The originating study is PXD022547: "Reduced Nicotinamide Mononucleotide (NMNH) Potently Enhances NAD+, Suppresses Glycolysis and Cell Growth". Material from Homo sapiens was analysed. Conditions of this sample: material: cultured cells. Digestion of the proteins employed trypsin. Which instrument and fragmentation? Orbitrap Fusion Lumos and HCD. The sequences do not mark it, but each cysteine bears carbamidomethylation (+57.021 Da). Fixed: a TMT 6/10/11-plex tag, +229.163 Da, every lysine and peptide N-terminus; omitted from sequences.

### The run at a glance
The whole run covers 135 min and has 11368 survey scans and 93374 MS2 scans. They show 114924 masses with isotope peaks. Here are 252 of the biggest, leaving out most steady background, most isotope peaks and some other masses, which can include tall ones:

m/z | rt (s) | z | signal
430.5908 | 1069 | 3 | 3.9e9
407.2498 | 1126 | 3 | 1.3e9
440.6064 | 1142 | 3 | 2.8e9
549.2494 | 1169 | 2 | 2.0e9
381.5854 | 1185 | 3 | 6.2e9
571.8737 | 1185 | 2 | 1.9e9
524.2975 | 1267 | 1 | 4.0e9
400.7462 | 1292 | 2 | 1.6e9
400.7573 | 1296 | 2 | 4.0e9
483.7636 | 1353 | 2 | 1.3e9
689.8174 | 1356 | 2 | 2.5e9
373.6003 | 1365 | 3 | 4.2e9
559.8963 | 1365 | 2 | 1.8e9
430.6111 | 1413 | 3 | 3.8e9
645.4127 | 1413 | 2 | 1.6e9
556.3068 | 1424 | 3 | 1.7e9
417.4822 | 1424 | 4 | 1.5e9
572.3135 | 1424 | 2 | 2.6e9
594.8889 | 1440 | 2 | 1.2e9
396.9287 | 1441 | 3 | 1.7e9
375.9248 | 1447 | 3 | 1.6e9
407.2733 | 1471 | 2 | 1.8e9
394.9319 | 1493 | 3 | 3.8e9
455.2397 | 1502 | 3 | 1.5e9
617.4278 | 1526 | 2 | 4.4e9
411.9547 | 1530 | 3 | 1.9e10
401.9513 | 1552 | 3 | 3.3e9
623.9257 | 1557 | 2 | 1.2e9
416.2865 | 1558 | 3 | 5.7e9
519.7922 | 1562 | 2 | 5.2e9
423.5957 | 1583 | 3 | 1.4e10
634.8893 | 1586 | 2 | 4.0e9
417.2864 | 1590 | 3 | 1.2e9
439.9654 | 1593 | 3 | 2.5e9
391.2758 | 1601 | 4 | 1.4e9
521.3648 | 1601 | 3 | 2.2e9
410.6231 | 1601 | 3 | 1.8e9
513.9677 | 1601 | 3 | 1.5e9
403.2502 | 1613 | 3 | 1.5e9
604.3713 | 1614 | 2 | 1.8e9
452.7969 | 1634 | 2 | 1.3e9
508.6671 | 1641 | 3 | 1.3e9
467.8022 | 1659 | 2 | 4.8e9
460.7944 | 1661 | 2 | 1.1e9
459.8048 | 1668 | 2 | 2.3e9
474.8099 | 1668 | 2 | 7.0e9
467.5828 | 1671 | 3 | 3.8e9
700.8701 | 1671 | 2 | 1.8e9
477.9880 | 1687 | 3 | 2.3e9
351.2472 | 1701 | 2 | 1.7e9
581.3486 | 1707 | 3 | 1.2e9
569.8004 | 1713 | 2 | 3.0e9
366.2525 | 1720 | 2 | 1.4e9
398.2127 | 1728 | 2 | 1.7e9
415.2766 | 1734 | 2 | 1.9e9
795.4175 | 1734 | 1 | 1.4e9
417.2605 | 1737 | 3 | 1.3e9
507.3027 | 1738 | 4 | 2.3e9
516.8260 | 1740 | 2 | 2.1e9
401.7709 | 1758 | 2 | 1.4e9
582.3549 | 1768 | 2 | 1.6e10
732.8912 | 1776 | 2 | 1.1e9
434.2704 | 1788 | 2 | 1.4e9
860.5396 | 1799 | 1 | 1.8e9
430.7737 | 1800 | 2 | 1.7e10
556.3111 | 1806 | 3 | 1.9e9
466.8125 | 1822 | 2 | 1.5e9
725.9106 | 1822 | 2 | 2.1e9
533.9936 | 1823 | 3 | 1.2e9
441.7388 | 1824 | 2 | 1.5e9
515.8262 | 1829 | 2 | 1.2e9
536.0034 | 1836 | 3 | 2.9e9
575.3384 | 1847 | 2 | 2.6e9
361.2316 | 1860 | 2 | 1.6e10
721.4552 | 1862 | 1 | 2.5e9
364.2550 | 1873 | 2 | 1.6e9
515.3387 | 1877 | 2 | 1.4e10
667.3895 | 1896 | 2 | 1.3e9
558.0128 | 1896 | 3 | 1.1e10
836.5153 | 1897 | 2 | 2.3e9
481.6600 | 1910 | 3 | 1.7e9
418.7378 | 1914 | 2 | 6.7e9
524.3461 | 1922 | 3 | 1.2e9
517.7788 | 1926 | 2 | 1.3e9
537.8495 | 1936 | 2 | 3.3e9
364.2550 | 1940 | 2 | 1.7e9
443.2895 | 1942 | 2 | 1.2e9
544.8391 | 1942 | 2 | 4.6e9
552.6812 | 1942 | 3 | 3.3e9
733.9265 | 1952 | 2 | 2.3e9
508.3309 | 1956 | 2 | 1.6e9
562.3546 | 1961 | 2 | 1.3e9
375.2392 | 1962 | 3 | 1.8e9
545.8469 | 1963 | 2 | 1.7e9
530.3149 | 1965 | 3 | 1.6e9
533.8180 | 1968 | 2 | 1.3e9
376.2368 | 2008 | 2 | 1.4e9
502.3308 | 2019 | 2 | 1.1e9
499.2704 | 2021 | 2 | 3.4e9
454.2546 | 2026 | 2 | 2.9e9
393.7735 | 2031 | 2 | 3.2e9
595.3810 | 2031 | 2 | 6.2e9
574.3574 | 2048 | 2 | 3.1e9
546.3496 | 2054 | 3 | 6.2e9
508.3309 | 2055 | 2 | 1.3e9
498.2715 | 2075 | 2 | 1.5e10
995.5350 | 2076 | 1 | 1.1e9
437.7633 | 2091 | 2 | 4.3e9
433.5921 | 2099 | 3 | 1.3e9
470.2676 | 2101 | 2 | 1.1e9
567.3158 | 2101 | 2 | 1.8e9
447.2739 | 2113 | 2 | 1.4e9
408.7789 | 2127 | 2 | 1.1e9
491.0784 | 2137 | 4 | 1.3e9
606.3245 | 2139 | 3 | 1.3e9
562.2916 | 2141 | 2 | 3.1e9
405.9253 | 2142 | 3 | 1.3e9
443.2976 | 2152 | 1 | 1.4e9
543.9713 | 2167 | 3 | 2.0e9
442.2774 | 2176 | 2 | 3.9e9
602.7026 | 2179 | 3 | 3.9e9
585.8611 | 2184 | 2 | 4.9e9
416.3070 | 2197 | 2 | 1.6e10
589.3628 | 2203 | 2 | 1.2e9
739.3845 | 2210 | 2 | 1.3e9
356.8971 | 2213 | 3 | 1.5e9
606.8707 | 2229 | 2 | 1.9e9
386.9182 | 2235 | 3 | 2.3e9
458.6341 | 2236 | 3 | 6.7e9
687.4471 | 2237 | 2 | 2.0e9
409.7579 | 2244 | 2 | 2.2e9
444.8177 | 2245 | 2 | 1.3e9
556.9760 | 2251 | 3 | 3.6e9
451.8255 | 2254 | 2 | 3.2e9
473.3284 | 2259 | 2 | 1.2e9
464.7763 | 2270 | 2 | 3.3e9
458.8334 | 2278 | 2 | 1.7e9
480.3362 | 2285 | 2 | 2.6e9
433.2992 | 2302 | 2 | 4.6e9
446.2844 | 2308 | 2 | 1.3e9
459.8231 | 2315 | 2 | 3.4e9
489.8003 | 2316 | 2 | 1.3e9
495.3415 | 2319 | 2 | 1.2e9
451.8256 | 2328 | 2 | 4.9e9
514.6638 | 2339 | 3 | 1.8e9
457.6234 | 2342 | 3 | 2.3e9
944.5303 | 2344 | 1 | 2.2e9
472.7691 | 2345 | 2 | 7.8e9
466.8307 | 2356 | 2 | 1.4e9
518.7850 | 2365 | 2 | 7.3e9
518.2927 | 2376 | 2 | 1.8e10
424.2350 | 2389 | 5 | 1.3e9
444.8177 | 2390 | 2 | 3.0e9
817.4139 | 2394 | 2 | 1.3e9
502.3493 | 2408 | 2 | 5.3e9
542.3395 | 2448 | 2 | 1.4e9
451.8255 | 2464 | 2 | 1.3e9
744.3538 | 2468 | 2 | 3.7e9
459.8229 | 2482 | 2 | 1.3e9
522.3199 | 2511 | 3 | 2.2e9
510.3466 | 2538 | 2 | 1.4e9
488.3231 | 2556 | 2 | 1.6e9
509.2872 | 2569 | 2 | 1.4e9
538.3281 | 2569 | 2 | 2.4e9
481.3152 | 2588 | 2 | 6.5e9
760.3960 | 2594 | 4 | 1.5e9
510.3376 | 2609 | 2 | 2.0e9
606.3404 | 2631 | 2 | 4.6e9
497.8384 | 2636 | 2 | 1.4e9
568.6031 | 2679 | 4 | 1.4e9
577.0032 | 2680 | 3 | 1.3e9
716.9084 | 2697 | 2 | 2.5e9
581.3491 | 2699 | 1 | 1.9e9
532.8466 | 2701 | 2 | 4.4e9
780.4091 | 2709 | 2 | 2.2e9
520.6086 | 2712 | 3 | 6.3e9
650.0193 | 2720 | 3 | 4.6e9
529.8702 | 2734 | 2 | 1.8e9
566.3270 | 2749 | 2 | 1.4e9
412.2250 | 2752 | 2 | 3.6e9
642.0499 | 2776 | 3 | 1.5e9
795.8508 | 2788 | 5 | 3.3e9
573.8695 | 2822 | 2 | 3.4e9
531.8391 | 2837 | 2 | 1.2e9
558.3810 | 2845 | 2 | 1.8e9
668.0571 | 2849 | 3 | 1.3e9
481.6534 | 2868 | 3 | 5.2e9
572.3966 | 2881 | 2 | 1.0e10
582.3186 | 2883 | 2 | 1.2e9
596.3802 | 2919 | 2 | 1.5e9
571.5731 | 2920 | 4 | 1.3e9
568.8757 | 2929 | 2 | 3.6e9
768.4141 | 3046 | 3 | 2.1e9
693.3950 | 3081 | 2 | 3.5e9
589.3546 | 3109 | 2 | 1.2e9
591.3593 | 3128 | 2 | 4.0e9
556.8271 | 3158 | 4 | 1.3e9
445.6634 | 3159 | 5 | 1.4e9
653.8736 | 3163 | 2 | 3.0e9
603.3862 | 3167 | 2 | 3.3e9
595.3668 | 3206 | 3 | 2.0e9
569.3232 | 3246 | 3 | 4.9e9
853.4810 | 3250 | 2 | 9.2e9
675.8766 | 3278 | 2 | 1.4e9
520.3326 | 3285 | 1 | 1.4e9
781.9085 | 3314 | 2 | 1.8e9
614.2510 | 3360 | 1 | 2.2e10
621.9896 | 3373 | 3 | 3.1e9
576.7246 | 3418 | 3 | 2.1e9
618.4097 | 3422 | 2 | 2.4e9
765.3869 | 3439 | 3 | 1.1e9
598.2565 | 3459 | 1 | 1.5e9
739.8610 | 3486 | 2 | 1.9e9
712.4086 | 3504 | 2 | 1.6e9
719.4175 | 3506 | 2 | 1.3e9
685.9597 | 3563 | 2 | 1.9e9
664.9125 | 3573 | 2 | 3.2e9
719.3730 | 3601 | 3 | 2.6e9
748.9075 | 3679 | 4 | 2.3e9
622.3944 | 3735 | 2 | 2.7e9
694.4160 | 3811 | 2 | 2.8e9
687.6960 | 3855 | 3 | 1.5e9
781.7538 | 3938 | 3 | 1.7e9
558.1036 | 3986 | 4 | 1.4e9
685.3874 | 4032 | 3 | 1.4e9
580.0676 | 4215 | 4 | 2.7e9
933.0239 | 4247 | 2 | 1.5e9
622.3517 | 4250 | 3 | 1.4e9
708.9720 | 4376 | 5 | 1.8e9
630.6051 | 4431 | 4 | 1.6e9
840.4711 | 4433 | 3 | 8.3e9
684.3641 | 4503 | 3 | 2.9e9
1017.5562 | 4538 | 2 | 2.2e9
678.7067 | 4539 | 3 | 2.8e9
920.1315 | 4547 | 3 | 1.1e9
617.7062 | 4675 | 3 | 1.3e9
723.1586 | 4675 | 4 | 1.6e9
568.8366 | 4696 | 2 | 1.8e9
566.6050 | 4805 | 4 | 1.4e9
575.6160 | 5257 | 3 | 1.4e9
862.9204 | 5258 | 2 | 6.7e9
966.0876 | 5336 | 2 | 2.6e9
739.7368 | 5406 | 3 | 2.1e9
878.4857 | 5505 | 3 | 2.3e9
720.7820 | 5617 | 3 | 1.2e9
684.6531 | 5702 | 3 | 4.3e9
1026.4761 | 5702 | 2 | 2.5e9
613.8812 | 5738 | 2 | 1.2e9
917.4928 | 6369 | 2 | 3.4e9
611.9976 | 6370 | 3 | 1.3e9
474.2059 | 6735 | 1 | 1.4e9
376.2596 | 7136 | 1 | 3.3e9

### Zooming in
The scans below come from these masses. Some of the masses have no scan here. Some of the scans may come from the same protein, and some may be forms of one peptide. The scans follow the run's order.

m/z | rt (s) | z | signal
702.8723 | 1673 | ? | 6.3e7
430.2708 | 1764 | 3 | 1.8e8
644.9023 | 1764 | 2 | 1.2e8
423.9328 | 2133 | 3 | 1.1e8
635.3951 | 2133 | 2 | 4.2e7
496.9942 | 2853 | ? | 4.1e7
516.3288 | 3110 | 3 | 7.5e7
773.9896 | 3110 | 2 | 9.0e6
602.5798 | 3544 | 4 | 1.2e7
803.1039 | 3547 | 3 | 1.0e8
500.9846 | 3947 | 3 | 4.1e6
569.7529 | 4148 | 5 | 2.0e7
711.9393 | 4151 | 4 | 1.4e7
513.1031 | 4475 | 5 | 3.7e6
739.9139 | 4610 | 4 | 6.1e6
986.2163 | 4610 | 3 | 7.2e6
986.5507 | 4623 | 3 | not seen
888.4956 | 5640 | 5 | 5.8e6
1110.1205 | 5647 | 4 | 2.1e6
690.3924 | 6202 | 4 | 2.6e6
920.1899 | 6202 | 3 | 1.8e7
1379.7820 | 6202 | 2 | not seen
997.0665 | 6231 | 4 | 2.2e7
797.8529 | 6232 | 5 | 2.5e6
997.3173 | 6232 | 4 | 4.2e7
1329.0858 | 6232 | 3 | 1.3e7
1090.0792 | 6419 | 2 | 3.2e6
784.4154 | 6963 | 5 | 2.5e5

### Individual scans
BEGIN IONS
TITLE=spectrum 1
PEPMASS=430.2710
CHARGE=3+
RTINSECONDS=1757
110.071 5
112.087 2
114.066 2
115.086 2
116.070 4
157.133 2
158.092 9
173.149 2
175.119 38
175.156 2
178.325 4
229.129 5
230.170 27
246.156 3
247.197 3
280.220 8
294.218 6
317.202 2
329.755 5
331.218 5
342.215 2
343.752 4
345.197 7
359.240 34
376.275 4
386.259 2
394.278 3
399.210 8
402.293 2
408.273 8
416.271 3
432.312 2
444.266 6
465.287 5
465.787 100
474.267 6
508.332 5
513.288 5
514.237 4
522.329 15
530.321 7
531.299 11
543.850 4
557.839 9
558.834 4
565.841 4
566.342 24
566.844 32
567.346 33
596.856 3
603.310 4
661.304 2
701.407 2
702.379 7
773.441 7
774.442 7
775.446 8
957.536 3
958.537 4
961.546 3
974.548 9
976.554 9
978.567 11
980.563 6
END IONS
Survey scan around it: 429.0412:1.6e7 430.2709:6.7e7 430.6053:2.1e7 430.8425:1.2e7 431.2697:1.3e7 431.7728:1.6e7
Peak identities:
y1 +R: 175.119
y2 +A: 246.156
y3 +L: 359.240
y4 +D: 474.267
y5 +E: 603.310
y6 +V: 702.379
b1 2+ +K: 294.218
b2 2+ +V: 343.752
b3 2+ +E: 408.273
b4 2+ +D: 465.787
b5 2+ +L: 522.329
y1-NH3: 158.092
y2-NH3: 229.129
y3-NH3: 342.215
immonium R-NH3: 112.087
cleaved tag: 230.170
Hits:
1. KVEDLAR (almost certain, 99%)
Protein: ATP-dependent RNA helicase DDX18 (DDX18, Q9NVP1)
Probably mixed in: DVSPFDHSR [z=3] - y3 399.210, b2 444.266, y4 514.237, b3 531.299, y5 661.304

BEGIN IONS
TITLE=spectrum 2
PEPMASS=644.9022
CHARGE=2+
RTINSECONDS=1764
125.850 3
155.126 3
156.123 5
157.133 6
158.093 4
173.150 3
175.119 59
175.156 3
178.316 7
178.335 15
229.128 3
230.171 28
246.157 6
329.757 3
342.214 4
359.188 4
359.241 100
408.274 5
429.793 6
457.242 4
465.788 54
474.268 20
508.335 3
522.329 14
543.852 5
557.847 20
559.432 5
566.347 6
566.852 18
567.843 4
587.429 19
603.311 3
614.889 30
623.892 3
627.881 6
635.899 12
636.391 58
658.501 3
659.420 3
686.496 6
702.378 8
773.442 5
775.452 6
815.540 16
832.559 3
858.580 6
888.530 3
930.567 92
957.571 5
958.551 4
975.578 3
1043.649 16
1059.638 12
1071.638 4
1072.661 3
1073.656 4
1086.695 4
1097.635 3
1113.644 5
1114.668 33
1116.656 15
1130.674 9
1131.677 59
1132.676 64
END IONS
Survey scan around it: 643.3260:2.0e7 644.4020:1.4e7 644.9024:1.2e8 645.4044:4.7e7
Same neutral mass as scan 1, in a different charge state and at about the same time. The peaks in common include scan 1's b4 2+, b5 2+, y1, y2, y3, y4, y5 and y6.
Peak identities:
y1 +R: 175.119
y2 +A: 246.157
y3 +L: 359.241
y4 +D: 474.268
y5 +E: 603.311
y6 +V: 702.378
b1 +K: 587.429
b2 +V: 686.496
b3 +E: 815.540
b4 +D: 930.567
b4 2+: 465.788
b5 +L: 1043.649
b5 2+: 522.329
b6 2+ +A: 557.847
y1-NH3: 158.093
y2-NH3: 229.128
y3-NH3: 342.214
y4-NH3: 457.242
a1: 559.432
a2: 658.501
precursor-H2O 2+: 635.899
precursor-NH3 2+: 636.391
cleaved tag: 230.171
Hits:
1. KVEDLAR (almost certain, 99%)
Protein: ATP-dependent RNA helicase DDX18 (DDX18, Q9NVP1)

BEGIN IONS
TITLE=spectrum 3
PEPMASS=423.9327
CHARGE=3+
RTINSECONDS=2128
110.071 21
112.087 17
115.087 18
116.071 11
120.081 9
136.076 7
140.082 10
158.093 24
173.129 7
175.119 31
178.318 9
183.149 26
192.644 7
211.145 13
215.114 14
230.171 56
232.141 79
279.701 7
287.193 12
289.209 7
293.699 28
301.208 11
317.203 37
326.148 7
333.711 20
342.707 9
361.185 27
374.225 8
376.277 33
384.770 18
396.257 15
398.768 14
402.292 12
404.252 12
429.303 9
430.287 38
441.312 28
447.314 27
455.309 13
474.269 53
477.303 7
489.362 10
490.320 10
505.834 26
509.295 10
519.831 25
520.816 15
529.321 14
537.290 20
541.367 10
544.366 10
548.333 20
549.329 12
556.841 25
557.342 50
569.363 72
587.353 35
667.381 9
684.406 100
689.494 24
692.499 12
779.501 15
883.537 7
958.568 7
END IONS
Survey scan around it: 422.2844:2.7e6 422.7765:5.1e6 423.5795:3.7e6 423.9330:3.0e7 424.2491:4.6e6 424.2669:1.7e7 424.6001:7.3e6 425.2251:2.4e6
Peak identities:
y1 +R: 175.119
y2 +G: 232.141
y3 +E: 361.185
y4 +L: 474.269
y5 +L: 587.353
y6 +P: 684.406
y6 2+: 342.707
y8 2+ +IR: 477.303
b1 +S: 317.203
b2 +I: 430.287
b3 2+ +R: 293.699
b5 2+ +PL: 398.768
b6 2+ +L: 455.309
b7 2+ +E: 519.831
y1-NH3: 158.093
y2-NH3: 215.114
y6-NH3: 667.381
b3-NH3: 569.363
b4-NH3 2+: 333.711
b5-NH3: 779.501
a1: 289.209
a2: 402.292
int PL-CO: 183.149
int PL: 211.145
immonium R-NH3: 112.087
cleaved tag: 230.171
Hits:
1. SIRPLLEGR (almost certain, 99%)
Protein: ATP-dependent RNA helicase DDX18 (DDX18, Q9NVP1)

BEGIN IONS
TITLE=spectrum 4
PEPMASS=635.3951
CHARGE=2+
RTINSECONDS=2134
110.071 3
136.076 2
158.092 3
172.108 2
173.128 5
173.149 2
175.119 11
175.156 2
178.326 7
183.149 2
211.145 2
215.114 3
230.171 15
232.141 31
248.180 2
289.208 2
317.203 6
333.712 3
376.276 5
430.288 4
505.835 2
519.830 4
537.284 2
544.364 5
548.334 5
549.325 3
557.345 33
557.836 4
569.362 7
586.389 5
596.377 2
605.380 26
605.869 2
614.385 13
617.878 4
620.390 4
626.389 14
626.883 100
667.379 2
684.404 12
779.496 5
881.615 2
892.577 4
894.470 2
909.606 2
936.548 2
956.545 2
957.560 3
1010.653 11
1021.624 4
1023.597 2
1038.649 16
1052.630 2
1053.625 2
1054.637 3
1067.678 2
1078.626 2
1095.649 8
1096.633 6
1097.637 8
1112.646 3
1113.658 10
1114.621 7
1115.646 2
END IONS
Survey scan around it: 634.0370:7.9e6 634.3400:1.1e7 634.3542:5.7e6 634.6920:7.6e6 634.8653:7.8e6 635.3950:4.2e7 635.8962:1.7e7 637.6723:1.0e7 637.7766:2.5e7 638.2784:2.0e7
The same neutral mass as scan 3, in a different charge state and at about the same time. The peaks in common include scan 3's b1, b2, b7 2+, y1, y2 and y6.
Peak identities:
y1 +R: 175.119
y2 +G: 232.141
y6: 684.404
b1 +S: 317.203
b2 +I: 430.288
b3 +R: 586.389
b6 +PLL: 909.606
b7 +E: 1038.649
b7 2+: 519.830
b8 2+ +G: 548.334
y1-NH3: 158.092
y2-NH3: 215.114
y6-NH3: 667.379
b3-NH3: 569.362
b4-NH3 2+: 333.712
b5-NH3: 779.496
b6-NH3: 892.577
b7-NH3: 1021.624
a1: 289.208
a6: 881.615
a7: 1010.653
precursor-H2O 2+: 626.389
precursor-NH3 2+: 626.883
int PL-CO: 183.149
int PL: 211.145
cleaved tag: 230.171
Hits:
1. SIRPLLEGR (almost certain, 99%)
Protein: ATP-dependent RNA helicase DDX18 (DDX18, Q9NVP1)

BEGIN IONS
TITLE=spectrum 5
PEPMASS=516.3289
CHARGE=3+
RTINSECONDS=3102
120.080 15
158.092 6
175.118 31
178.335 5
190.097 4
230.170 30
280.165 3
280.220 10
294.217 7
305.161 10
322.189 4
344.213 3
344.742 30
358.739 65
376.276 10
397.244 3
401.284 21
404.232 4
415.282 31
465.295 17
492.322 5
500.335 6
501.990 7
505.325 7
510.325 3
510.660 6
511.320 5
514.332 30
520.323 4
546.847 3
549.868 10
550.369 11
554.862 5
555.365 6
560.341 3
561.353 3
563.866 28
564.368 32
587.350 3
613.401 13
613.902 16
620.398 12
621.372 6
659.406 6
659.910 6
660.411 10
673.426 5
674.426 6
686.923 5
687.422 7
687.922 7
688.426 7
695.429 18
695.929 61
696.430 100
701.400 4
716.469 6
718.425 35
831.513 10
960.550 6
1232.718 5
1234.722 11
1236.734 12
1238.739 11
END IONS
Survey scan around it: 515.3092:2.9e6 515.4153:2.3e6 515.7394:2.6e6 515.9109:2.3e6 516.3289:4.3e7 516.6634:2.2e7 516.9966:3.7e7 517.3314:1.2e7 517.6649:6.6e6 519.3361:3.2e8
Peak identities:
y1 +R: 175.118
y2 +F: 322.189
y4 +VV: 520.323
y5 +T: 621.372
y6 +P: 718.425
y7 +L: 831.513
y8 +E: 960.550
b1 2+ +K: 294.217
b2 +E: 716.469
b2 2+: 358.739
b3 2+ +L: 415.282
b5 2+ +PT: 514.332
b6 2+ +V: 563.866
b7 2+ +V: 613.401
y1-NH3: 158.092
y2-NH3: 305.161
y3-NH3: 404.232
y6-NH3: 701.400
b5-H2O 2+: 505.325
b6-H2O 2+: 554.862
precursor-H2O 3+: 510.325
precursor-NH3 3+: 510.660
int PTVV: 397.244
immonium F: 120.080
cleaved tag: 230.170
b6-H2O 2+ M+1: 555.365
b6 2+ M+1: 564.368
b7 2+ M+1: 613.902
Hits:
1. KELPTVVFR (almost certain, 99%)
Protein: Guanine nucleotide-binding protein-like 3 (GNL3, Q9BVP2)

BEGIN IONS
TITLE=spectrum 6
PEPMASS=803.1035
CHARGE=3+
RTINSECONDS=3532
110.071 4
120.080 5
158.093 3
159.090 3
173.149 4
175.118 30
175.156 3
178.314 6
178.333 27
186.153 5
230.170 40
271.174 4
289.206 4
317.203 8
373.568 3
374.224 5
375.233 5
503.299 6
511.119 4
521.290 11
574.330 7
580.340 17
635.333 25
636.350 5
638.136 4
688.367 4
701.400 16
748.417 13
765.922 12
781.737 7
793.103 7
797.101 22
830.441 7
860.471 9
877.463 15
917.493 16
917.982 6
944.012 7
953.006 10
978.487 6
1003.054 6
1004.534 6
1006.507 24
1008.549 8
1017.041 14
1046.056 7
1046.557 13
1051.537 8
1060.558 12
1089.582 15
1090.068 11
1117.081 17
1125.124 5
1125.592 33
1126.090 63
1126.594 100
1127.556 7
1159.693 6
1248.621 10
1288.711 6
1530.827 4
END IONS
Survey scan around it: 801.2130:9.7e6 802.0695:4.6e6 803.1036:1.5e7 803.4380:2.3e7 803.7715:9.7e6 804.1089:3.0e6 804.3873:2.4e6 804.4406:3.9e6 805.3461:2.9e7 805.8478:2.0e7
Peak identities:
y1 +R: 175.118
y3 +SI: 375.233
y4 +Q: 503.299
y5 +A: 574.330
y6 +N: 688.367
y8 +KN: 1159.693
y8 2+: 580.340
y9 +E: 1288.711
y10 2+ +L: 701.400
y11 +E: 1530.827
y11 2+: 765.922
y12 2+ +E: 830.441
y14 2+ +NL: 944.012
y16 2+ +GF: 1046.056
b1 +S: 317.203
b2 +G: 374.224
b3 +F: 521.290
b4 +N: 635.333
b5 +L: 748.417
b6 +E: 877.463
b7 +E: 1006.507
b9 +LE: 1248.621
b11 2+ +KN: 860.471
b12 2+ +N: 917.493
b13 2+ +A: 953.006
b14 2+ +Q: 1017.041
b15 2+ +S: 1060.558
b16 2+ +I: 1117.081
y1-NH3: 158.093
y2-NH3: 271.174
y9-NH3 2+: 636.350
y15-H2O 2+: 1008.549
b15-H2O 2+: 1051.537
a1: 289.206
precursor-H2O 3+: 797.101
immonium F: 120.080
cleaved tag: 230.170
y16 2+ M+1: 1046.557
Hits:
1. SGFNLEELEKNNAQSIR (almost certain, 99%)
Protein: Guanine nucleotide-binding protein-like 3 (GNL3, Q9BVP2)

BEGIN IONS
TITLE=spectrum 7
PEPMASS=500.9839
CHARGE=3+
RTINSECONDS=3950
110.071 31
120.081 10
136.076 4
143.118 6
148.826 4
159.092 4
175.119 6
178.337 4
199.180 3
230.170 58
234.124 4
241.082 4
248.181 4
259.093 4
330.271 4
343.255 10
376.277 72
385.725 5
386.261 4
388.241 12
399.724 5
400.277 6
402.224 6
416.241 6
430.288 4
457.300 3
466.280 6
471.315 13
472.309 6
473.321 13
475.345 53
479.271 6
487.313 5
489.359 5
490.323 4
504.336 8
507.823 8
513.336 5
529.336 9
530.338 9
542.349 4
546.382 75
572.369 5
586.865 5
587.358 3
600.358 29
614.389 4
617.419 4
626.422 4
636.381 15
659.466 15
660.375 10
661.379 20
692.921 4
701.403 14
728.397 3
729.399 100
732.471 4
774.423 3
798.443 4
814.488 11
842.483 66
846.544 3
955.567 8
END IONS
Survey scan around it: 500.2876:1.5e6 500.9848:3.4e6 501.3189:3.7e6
Peak identities:
y1 +K: 376.277
y2 +V: 475.345
y3 +A: 546.382
y4 +I: 659.466
b1 +L: 343.255
b2 +Q: 471.315
b3 +E: 600.358
b4 +E: 729.399
b5 +L: 842.483
b6 +I: 955.567
a4: 701.403
a5: 814.488
int EE-H2O: 241.082
int EE: 259.093
cleaved tag: 230.170
Hits:
1. LQEELIAVK (almost certain, 99%)
Protein: Ecotropic viral integration site 5 protein homolog (EVI5, O60447)

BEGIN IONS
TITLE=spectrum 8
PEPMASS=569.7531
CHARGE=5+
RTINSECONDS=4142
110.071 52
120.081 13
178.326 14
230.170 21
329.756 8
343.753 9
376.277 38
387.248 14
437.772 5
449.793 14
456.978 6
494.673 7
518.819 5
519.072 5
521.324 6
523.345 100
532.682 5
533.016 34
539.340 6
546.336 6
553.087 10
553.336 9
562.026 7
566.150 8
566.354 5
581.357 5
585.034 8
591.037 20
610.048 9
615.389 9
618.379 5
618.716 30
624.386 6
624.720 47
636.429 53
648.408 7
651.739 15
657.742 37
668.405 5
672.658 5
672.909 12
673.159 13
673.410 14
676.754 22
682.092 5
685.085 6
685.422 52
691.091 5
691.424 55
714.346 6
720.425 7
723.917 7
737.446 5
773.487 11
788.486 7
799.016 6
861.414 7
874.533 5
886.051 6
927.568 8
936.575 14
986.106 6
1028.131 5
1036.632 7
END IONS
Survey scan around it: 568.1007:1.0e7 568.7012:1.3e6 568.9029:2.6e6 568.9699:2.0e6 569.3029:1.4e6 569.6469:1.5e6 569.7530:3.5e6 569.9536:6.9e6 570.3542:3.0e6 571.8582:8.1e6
Peak identities:
y1 +K: 376.277
y2 +F: 523.345
y3 +L: 636.429
y4 +H: 773.487
y4 2+: 387.248
y5 +T: 874.533
y5 2+: 437.772
y15 3+: 720.425
b2 2+ +KV: 343.753
b4 2+ +PD: 449.793
b6 3+ +KL: 456.978
b7 3+ +L: 494.673
b8 2+ +D: 799.016
b8 3+: 533.016
b9 3+ +S: 562.026
b10 2+ +S: 886.051
b10 3+: 591.037
b11 2+ +T: 936.575
b11 3+: 624.720
b12 2+ +V: 986.106
b12 3+: 657.742
b13 2+ +T: 1036.632
b13 3+: 691.424
b11-H2O 2+: 927.568
precursor-H2O 5+: 566.150
precursor-NH3 5+: 566.354
immonium H: 110.071
immonium F: 120.081
cleaved tag: 230.170
Hits:
1. KVPDKLLDSSTVTHLFK (almost certain, 99%)
Protein: Proteasome subunit alpha type-6 (PSMA6, P60900)

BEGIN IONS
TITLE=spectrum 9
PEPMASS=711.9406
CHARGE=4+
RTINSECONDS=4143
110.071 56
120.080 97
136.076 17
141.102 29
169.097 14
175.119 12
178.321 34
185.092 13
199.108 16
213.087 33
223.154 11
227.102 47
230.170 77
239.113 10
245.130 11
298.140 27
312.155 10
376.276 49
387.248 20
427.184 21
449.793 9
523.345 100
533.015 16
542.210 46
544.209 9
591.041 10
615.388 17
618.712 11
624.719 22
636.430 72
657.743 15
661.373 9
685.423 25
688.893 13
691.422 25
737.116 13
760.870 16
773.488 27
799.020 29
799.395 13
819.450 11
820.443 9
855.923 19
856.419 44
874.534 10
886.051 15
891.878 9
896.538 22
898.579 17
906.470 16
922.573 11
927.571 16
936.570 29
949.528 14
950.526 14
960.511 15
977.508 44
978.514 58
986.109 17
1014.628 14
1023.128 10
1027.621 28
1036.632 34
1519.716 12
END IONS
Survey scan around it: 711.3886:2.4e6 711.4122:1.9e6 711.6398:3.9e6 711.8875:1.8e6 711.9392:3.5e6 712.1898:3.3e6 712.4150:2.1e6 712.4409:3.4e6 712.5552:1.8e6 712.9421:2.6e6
Same neutral mass as scan 8, at another charge and at about the same time. The peaks in common include that scan's b13 2+, b13 3+, y1, y2, y3, y4, y4 2+ and y5.
Peak identities:
y1 +K: 376.276
y2 +F: 523.345
y3 +L: 636.430
y4 +H: 773.488
y4 2+: 387.248
y5 +T: 874.534
b4: 898.579
b4 2+: 449.793
b8 2+: 799.020
b8 3+: 533.015
b10 2+ +SS: 886.051
b10 3+: 591.041
b11 2+ +T: 936.570
b11 3+: 624.719
b12 2+ +V: 986.109
b12 3+: 657.743
b13 2+ +T: 1036.632
b13 3+: 691.422
b14 3+ +H: 737.116
b11-H2O 2+: 927.571
b13-H2O 2+: 1027.621
int PD-CO: 185.092
int PD: 213.087
int TH: 239.113
int VPD: 312.155
immonium H: 110.071
immonium F: 120.080
cleaved tag: 230.170
Hits:
1. KVPDKLLDSSTVTHLFK (almost certain, 99%)
Protein: Proteasome subunit alpha type-6 (PSMA6, P60900)

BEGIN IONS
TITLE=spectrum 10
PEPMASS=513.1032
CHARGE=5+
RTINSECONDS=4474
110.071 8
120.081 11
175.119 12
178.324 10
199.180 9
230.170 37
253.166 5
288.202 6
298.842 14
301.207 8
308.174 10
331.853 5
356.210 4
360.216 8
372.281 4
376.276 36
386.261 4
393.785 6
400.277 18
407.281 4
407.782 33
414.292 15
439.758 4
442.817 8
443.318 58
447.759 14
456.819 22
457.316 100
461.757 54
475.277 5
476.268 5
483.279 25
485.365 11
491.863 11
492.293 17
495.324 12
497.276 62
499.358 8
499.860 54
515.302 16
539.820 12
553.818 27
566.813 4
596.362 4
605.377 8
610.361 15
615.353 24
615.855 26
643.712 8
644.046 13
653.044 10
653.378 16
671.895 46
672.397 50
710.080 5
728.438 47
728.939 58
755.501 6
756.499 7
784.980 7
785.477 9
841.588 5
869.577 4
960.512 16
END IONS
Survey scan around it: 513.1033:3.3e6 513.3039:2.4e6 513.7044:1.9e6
Peak identities:
y1 +R: 175.119
y2 +L: 288.202
y4 +GF: 492.293
y5 +L: 605.377
y8 +PEE: 960.512
y10 2+ +LR: 615.353
y11 2+ +I: 671.895
y13 2+ +LL: 784.980
b2 +GL: 400.277
b3 +N(deam): 515.302
b7 2+: 461.757
b7 3+: 308.174
b8 2+ +A: 497.276
b8 3+: 331.853
b9 2+ +L: 553.818
b10 2+ +L: 610.361
b16 3+: 653.044
a2: 372.281
immonium H: 110.071
immonium F: 120.081
cleaved tag: 230.170
y10 2+ M+1: 615.855
b16 3+ M+1: 653.378
y11 2+ M+1: 672.397
y13 2+ M+1: 785.477
Hits:
1. GLN(deam)GRGHALLILRPEELGFLR (almost certain, 98%)
Protein: ATP-dependent RNA helicase DDX18 (DDX18, Q9NVP1)

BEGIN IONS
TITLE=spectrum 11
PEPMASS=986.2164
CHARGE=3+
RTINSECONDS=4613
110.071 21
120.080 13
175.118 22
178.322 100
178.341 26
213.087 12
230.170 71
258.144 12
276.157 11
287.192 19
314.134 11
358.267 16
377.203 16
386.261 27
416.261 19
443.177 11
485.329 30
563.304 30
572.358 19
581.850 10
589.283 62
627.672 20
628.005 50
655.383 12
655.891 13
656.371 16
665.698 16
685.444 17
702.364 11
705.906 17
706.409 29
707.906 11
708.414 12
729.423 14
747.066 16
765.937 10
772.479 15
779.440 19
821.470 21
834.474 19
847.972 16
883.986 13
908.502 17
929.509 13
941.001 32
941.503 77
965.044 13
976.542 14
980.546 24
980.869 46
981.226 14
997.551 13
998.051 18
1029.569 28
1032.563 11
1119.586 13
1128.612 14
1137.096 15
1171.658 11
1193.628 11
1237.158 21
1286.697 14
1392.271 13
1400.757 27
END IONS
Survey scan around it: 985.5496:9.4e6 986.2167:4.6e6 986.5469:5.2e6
Peak identities:
y1 +R: 175.118
y4 +GAL: 416.261
y7 +LAE: 729.423
y9 +AE: 929.509
y11 2+ +QK: 707.906
b1 +G: 287.192
b2 +V: 386.261
b3 +V: 485.329
b4 +S: 572.358
b5 +L: 685.444
b6 +S: 772.479
b8 +QE: 1029.569
a2: 358.267
precursor-NH3 3+: 980.546
cleaved tag: 230.170
y11 2+ M+1: 708.414
Hits:
1. GVVSLSQELSSPEQKAELAEGALR (almost certain, 99%)
Protein: AP-4 complex subunit mu-1 (AP4M1, O00189)

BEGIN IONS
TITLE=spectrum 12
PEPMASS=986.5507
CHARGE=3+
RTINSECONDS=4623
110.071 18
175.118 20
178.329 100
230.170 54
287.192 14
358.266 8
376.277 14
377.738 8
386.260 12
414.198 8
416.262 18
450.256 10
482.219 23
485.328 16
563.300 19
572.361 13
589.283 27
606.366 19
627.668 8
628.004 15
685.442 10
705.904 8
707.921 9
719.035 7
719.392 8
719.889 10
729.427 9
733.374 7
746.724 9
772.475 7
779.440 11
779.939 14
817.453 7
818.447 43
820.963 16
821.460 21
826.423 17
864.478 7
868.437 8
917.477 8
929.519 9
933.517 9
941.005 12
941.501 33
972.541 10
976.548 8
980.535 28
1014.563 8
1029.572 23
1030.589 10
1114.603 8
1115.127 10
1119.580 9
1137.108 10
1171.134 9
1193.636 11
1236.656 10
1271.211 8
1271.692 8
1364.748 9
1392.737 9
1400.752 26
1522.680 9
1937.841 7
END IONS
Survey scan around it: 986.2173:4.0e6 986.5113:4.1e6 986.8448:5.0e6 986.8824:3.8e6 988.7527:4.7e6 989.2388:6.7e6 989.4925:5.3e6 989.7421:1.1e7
Peak identities:
y1 +R: 175.118
y4 +GAL: 416.262
y7 +LAE: 729.427
y9 +AE: 929.519
y11 2+ +QK: 707.921
y13 2+ +PE: 820.963
y14 2+ +S: 864.478
y21 2+: 1236.656
b1 +G: 287.192
b2 +V: 386.260
b3 +V: 485.328
b4 +S: 572.361
b5 +L: 685.442
b6 +S: 772.475
b8 +QE: 1029.572
b15 2+: 1014.563
b17 2+ +AE: 1114.603
b18 2+ +L: 1171.134
b20 2+ +AE: 1271.211
a2: 358.266
precursor-NH3 3+: 980.535
cleaved tag: 230.170
y13 2+ M+1: 821.460
Hits:
1. GVVSLSQELSSPEQKAELAEGALR with an M+1 precursor (almost certain, 99%)
Protein: AP-4 complex subunit mu-1 (AP4M1, O00189)

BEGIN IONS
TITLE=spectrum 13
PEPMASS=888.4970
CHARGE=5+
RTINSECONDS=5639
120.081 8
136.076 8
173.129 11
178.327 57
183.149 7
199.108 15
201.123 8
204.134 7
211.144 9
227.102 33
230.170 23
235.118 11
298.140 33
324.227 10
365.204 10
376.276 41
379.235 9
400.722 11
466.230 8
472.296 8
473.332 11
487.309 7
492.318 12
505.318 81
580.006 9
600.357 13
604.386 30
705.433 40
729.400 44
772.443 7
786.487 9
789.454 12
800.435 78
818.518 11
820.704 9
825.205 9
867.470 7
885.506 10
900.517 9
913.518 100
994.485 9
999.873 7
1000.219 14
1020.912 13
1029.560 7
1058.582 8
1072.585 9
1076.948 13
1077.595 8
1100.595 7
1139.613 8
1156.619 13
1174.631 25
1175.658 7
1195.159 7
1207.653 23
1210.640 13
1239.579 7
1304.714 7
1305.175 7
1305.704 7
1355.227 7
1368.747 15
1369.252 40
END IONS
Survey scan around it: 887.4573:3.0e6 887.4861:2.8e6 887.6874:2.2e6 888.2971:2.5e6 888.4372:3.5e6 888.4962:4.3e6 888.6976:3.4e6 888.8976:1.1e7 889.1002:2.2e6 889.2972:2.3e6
Peak identities:
y1 +K: 376.276
y2 +E: 505.318
y3 +V: 604.386
y4 +T: 705.433
y5 +I: 818.518
y17 2+: 1058.582
y20 2+ +TAT: 1195.159
y23 2+ +PHI: 1368.747
y31 3+: 1175.658
b2 +EL: 472.296
b3 +Q: 600.357
b4 +E: 729.400
b5 +A: 800.435
b6 +L: 913.518
b8 +PE: 1139.613
b9 +A: 1210.640
y2-H2O: 487.309
y18-NH3 2+: 1100.595
a5: 772.443
int SL-CO: 173.129
int LP-CO: 183.149
int PE-CO: 199.108
int SL: 201.123
int LP: 211.144
int PE: 227.102
int PH: 235.118
int PEA: 298.140
int PLL: 324.227
int PAPL: 379.235
int PEAPA: 466.230
int PAPLL: 492.318
cleaved tag: 230.170
y23 2+ M+1: 1369.252
Hits:
1. ELQEALPEAPAPLLPHITATSLLGTREPDTEVITVEK with an M+1 precursor (highly likely, 90%)
Protein: Bcl-2-like protein 13 (BCL2L13, Q9BXK5)

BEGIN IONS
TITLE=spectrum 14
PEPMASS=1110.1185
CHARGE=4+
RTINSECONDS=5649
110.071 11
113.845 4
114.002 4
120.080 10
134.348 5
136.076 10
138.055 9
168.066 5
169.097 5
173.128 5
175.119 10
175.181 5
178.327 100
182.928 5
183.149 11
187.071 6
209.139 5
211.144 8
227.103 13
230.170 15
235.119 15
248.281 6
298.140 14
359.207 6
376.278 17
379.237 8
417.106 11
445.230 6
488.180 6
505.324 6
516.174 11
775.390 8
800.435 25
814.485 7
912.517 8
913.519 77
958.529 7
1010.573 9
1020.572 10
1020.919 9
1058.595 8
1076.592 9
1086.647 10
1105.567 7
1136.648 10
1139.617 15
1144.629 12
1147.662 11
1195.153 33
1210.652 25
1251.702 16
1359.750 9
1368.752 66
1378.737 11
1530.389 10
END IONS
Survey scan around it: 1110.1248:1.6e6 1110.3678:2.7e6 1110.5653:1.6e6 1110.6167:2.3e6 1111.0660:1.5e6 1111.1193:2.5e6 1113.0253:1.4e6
Peak identities:
y1 +K: 376.278
y2 +E: 505.324
y8: 1147.662
y10 +PD: 1359.750
y15 2+: 958.529
y17 2+ +SL: 1058.595
y19 2+ +AT: 1144.629
y20 2+ +T: 1195.153
y21 2+ +I: 1251.702
y23 2+ +PH: 1368.752
y26 2+ +PLL: 1530.389
y26 3+: 1020.572
y28 3+ +PA: 1076.592
b1 +E: 359.207
b5: 800.435
b6 +L: 913.519
b7 +P: 1010.573
b8 +E: 1139.617
b9 +A: 1210.652
b11 +PA: 1378.737
int AP: 169.097
int LP-CO: 183.149
int LP: 211.144
int PE: 227.103
int PH: 235.119
int PEA: 298.140
int PAPL: 379.237
immonium H: 110.071
cleaved tag: 230.170
Hits:
1. ELQEALPEAPAPLLPHITATSLLGTREPDTEVITVEK (highly likely, 90%)
Protein: Bcl-2-like protein 13 (BCL2L13, Q9BXK5)

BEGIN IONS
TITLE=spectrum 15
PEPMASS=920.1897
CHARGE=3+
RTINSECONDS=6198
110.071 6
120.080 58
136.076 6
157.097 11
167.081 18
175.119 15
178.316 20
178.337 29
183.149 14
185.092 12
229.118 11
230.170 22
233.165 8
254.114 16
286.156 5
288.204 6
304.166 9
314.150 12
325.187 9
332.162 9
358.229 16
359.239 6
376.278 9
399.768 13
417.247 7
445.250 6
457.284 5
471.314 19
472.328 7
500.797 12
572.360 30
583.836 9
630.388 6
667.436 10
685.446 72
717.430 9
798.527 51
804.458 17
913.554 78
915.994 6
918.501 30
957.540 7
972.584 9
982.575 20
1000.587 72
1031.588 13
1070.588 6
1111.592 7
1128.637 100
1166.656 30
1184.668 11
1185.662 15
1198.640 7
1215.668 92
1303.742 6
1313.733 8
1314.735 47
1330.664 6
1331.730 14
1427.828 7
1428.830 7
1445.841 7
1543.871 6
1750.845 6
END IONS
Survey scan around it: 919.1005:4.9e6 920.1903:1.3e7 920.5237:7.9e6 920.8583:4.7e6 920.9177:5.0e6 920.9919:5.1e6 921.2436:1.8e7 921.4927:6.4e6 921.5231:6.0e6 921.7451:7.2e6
Peak identities:
y1 +R: 175.119
y2 +L: 288.204
y3 +A: 359.239
y4 +L: 472.328
y6 +SA: 630.388
y7 +S: 717.430
y8 +S: 804.458
y9 +N: 918.501
y10 +L: 1031.588
y11 +P: 1128.637
y12 +S: 1215.668
y13 +V: 1314.735
y14 +I: 1427.828
b1 +Q: 358.229
b2 +I: 471.314
b3 +T: 572.360
b4 +I: 685.446
b5 +I: 798.527
b6 +D: 913.554
b7 +S: 1000.587
b9 +PS: 1184.668
b10 +F: 1331.730
b12 +IV: 1543.871
y12-NH3: 1198.640
b4-H2O: 667.436
b7-H2O: 982.575
b9-H2O: 1166.656
b10-H2O: 1313.733
a10: 1303.742
int SP-CO: 157.097
int SP-H2O: 167.081
int SP: 185.092
int ID: 229.118
int PSF-H2O: 314.150
int PLN: 325.187
int PSF: 332.162
immonium F: 120.080
cleaved tag: 230.170
b9 M+1: 1185.662
y14 M+1: 1428.830
Hits:
1. QITIIDSPSFIVSPLNSSSALALR (almost certain, 99%)
Protein: Guanine nucleotide-binding protein-like 3 (GNL3, Q9BVP2)

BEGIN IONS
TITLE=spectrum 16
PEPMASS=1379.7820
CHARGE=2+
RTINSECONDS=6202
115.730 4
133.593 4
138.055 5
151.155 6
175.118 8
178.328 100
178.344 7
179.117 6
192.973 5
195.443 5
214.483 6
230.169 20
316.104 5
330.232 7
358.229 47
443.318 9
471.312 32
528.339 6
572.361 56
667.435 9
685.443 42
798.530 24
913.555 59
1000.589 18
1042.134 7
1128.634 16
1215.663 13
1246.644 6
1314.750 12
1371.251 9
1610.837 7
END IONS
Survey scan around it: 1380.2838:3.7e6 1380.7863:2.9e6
The same neutral mass as scan 15, in a different charge state and at about the same time. Shared peaks include scan 15's b4, b5, b6, b7, y1, y11, y12 and y13.
Peak identities:
y1 +R: 175.118
y11: 1128.634
y12 +S: 1215.663
y13 +V: 1314.750
b1 +Q: 358.229
b2 +I: 471.312
b3 +T: 572.361
b4 +I: 685.443
b5 +I: 798.530
b6 +D: 913.555
b7 +S: 1000.589
b4-H2O: 667.435
a1: 330.232
a2: 443.318
precursor-NH3 2+: 1371.251
cleaved tag: 230.169
Hits:
1. QITIIDSPSFIVSPLNSSSALALR (highly likely, 90%)
Protein: Guanine nucleotide-binding protein-like 3 (GNL3, Q9BVP2)

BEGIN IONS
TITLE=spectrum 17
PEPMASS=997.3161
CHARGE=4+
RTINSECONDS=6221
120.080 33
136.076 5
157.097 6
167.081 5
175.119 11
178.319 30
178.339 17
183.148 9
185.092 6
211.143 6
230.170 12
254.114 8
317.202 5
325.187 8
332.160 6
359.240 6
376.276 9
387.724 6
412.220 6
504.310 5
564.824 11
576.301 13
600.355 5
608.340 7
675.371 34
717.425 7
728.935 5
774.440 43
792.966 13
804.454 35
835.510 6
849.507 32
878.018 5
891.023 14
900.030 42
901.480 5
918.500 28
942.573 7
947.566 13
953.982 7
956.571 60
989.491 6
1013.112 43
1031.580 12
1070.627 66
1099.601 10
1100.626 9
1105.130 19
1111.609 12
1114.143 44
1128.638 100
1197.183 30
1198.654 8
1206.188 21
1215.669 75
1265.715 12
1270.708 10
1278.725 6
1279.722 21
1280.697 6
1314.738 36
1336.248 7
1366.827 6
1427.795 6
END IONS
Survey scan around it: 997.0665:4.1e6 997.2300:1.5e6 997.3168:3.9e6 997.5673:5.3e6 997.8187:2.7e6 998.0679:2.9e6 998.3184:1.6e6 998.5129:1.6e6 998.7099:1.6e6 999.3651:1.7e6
Peak identities:
y1 +R: 175.119
y3 +AL: 359.240
y7: 717.425
y8 +S: 804.454
y9 +N: 918.500
y10 +L: 1031.580
y11 +P: 1128.638
y11 2+: 564.824
y12 +S: 1215.669
y12 2+: 608.340
y13 +V: 1314.738
b1 +S: 317.202
b3 +MQ: 576.301
b4 +V: 675.371
b5 +V: 774.440
b8 +PLD: 1099.601
b9 2+ +K: 728.935
b10 2+ +Q: 792.966
b11 2+ +I: 849.507
b12 2+ +T: 900.030
b13 2+ +I: 956.571
b14 2+ +I: 1013.112
b15 2+ +D: 1070.627
b16 2+ +S: 1114.143
b18 2+ +PS: 1206.188
b19 2+ +F: 1279.722
b20 2+ +I: 1336.248
y9-NH3: 901.480
y11-NH3: 1111.609
y12-NH3: 1198.654
b12-H2O 2+: 891.023
b13-H2O 2+: 947.566
b16-H2O 2+: 1105.130
b18-H2O 2+: 1197.183
b19-H2O 2+: 1270.708
int SP-CO: 157.097
int SP-H2O: 167.081
int PL-CO: 183.148
int SP: 185.092
int PL: 211.143
int PLN: 325.187
int PSF: 332.160
int SPLN: 412.220
immonium F: 120.080
cleaved tag: 230.170
Hits:
1. SMQVVPLDKQITIIDSPSFIVSPLNSSSALALR with an M+1 precursor (almost certain, 99%)
Protein: Guanine nucleotide-binding protein-like 3 (GNL3, Q9BVP2)

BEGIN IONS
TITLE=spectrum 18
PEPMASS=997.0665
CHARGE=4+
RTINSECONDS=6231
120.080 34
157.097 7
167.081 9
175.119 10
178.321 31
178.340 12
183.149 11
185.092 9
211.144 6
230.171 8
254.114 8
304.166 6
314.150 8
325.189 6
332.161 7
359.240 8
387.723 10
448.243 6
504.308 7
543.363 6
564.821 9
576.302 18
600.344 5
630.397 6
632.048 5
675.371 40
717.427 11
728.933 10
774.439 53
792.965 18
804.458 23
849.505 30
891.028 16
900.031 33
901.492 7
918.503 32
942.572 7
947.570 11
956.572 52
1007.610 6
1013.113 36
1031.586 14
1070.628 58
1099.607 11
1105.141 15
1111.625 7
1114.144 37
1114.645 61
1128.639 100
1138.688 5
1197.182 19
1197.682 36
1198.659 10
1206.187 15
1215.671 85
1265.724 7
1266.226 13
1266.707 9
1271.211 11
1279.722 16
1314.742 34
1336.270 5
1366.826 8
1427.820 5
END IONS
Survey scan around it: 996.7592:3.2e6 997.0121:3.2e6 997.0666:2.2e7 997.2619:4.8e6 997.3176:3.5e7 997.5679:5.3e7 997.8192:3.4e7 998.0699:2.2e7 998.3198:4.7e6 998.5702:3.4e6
Relative to scan 16, this peptide measures about 1226.69 Da heavier. Recurring here: scan 16's y1, y11, y12 and y13.
Peak identities:
y1 +R: 175.119
y3 +AL: 359.240
y5 +AL: 543.363
y6 +S: 630.397
y7 +S: 717.427
y8 +S: 804.458
y9 +N: 918.503
y10 +L: 1031.586
y11 +P: 1128.639
y11 2+: 564.821
y12 +S: 1215.671
y13 +V: 1314.742
y14 +I: 1427.820
b2 +SM: 448.243
b3 +Q: 576.302
b4 +V: 675.371
b5 +V: 774.439
b8 +PLD: 1099.607
b9 2+ +K: 728.933
b10 2+ +Q: 792.965
b11 2+ +I: 849.505
b12 2+ +T: 900.031
b13 2+ +I: 956.572
b14 2+ +I: 1013.113
b15 2+ +D: 1070.628
b16 2+ +S: 1114.144
b18 2+ +PS: 1206.187
b19 2+ +F: 1279.722
b20 2+ +I: 1336.270
b12-H2O 2+: 891.028
b13-H2O 2+: 947.570
b16-H2O 2+: 1105.141
b18-H2O 2+: 1197.182
b19-NH3 2+: 1271.211
int SP-CO: 157.097
int SP-H2O: 167.081
int PL-CO: 183.149
int SP: 185.092
int PL: 211.144
int PSF-H2O: 314.150
int PLN: 325.189
int PSF: 332.161
immonium F: 120.080
cleaved tag: 230.171
b16 2+ M+1: 1114.645
b18-H2O 2+ M+1: 1197.682
Hits:
1. SMQVVPLDKQITIIDSPSFIVSPLNSSSALALR (almost certain, 99%)
Protein: Guanine nucleotide-binding protein-like 3 (GNL3, Q9BVP2)

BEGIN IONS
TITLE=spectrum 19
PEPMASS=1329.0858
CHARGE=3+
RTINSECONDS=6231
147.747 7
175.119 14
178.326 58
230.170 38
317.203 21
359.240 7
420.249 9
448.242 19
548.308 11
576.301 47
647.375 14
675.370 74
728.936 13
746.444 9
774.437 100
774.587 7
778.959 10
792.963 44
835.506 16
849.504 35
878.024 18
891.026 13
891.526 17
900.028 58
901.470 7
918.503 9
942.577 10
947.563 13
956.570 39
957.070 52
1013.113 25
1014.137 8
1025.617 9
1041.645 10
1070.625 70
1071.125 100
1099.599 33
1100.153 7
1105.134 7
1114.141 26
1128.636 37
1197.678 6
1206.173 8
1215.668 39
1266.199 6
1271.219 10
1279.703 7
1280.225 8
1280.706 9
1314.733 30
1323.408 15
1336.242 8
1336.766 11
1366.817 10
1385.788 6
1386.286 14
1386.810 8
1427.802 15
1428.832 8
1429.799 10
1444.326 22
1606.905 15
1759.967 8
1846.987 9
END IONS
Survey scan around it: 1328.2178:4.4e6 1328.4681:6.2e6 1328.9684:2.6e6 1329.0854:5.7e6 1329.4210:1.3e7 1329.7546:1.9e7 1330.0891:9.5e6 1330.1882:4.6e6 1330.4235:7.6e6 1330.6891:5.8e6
Same neutral mass as scan 18, at another charge and at about the same time. Shared peaks include that scan's b16 2+, b18 2+, y1, y3, y9, y11, y12 and y13.
Peak identities:
y1 +R: 175.119
y3 +AL: 359.240
y9: 918.503
y11 +PL: 1128.636
y12 +S: 1215.668
y13 +V: 1314.733
b1 +S: 317.203
b2 +M: 448.242
b3 +Q: 576.301
b4 +V: 675.370
b5 +V: 774.437
b8 +PLD: 1099.599
b9 2+ +K: 728.936
b10 2+ +Q: 792.963
b11 2+ +I: 849.504
b12 2+ +T: 900.028
b13 2+ +I: 956.570
b14 2+ +I: 1013.113
b15 2+ +D: 1070.625
b16 2+ +S: 1114.141
b18 2+ +PS: 1206.173
b21 2+ +FIV: 1385.788
y9-NH3: 901.470
b12-H2O 2+: 891.026
b13-H2O 2+: 947.563
b16-H2O 2+: 1105.134
a2: 420.249
a3: 548.308
a4: 647.375
a5: 746.444
precursor-NH3 3+: 1323.408
cleaved tag: 230.170
b12-H2O 2+ M+1: 891.526
b13 2+ M+1: 957.070
b15 2+ M+1: 1071.125
b21 2+ M+1: 1386.286
Hits:
1. SMQVVPLDKQITIIDSPSFIVSPLNSSSALALR (almost certain, 99%)
Protein: Guanine nucleotide-binding protein-like 3 (GNL3, Q9BVP2)

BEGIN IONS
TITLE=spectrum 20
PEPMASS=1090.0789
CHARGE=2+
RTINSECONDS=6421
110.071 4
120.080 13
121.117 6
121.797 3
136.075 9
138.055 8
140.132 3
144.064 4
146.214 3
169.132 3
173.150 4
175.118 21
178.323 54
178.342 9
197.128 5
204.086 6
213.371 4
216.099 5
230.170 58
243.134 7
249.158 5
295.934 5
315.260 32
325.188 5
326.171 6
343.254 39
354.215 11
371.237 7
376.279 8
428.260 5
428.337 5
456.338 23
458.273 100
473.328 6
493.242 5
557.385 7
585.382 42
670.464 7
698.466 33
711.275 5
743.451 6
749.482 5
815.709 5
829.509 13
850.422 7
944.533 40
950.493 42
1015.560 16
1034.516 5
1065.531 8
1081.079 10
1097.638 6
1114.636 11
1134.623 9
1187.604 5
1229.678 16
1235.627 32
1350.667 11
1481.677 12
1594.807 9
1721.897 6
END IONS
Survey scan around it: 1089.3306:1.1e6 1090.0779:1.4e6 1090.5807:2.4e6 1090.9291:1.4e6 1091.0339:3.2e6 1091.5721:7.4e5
Peak identities: nothing assigned
Hits: unidentified

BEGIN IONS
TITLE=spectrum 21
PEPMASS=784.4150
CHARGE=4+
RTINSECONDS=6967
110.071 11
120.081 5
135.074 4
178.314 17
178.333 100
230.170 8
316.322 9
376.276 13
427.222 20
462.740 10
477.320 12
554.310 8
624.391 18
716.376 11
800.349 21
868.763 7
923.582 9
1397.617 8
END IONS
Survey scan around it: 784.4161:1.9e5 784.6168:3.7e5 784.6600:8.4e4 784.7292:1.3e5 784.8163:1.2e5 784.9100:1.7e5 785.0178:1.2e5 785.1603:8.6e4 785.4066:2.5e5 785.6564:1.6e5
Peak identities: nothing assigned
Hits: no confident match

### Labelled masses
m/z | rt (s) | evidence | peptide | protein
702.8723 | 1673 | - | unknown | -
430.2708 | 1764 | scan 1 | KVEDLAR | DDX18
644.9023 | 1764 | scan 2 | KVEDLAR | DDX18
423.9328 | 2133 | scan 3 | SIRPLLEGR | DDX18
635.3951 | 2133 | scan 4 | SIRPLLEGR | DDX18
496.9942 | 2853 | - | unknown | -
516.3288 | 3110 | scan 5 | KELPTVVFR | GNL3
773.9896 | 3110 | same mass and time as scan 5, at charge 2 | KELPTVVFR | GNL3
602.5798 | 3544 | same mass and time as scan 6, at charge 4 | SGFNLEELEKNNAQSIR | GNL3
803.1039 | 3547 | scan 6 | SGFNLEELEKNNAQSIR | GNL3
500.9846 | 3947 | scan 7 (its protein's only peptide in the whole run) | LQEELIAVK | EVI5 (rests on one peptide)
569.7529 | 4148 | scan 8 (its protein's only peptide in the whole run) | KVPDKLLDSSTVTHLFK | PSMA6 (rests on one peptide)
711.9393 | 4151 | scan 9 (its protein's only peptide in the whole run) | KVPDKLLDSSTVTHLFK | PSMA6 (rests on one peptide)
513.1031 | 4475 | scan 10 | GLN(deam)GRGHALLILRPEELGFLR | DDX18
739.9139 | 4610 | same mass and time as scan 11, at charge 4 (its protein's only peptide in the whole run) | GVVSLSQELSSPEQKAELAEGALR | AP4M1 (rests on one peptide)
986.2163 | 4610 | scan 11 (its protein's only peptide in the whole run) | GVVSLSQELSSPEQKAELAEGALR | AP4M1 (rests on one peptide)
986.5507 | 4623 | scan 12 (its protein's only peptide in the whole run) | GVVSLSQELSSPEQKAELAEGALR with an M+1 precursor | AP4M1 (rests on one peptide)
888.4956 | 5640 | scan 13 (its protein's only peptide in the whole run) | ELQEALPEAPAPLLPHITATSLLGTREPDTEVITVEK with an M+1 precursor | BCL2L13 (rests on one peptide)
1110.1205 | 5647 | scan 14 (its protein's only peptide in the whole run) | ELQEALPEAPAPLLPHITATSLLGTREPDTEVITVEK | BCL2L13 (rests on one peptide)
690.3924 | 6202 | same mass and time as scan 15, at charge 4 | QITIIDSPSFIVSPLNSSSALALR | GNL3
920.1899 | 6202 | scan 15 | QITIIDSPSFIVSPLNSSSALALR | GNL3
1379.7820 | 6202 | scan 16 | QITIIDSPSFIVSPLNSSSALALR | GNL3
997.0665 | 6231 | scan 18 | SMQVVPLDKQITIIDSPSFIVSPLNSSSALALR | GNL3
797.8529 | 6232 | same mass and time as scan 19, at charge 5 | SMQVVPLDKQITIIDSPSFIVSPLNSSSALALR | GNL3
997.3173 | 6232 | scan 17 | SMQVVPLDKQITIIDSPSFIVSPLNSSSALALR with an M+1 precursor | GNL3
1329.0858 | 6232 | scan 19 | SMQVVPLDKQITIIDSPSFIVSPLNSSSALALR | GNL3
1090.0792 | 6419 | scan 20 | unknown | -
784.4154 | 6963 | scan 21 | unknown | -

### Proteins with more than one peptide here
- Scans 1, 2, 3, 4 and 10: 3 peptides of ATP-dependent RNA helicase DDX18 (DDX18, Q9NVP1). These scans cover residues 209-217, 370-376 and 519-539 of its 670 residues.
- Scans 5, 6, 15, 16, 17, 18 and 19: 4 peptides of Guanine nucleotide-binding protein-like 3 (GNL3, Q9BVP2). These scans cover residues 197-205, 291-323 and 425-441 of its 549 residues.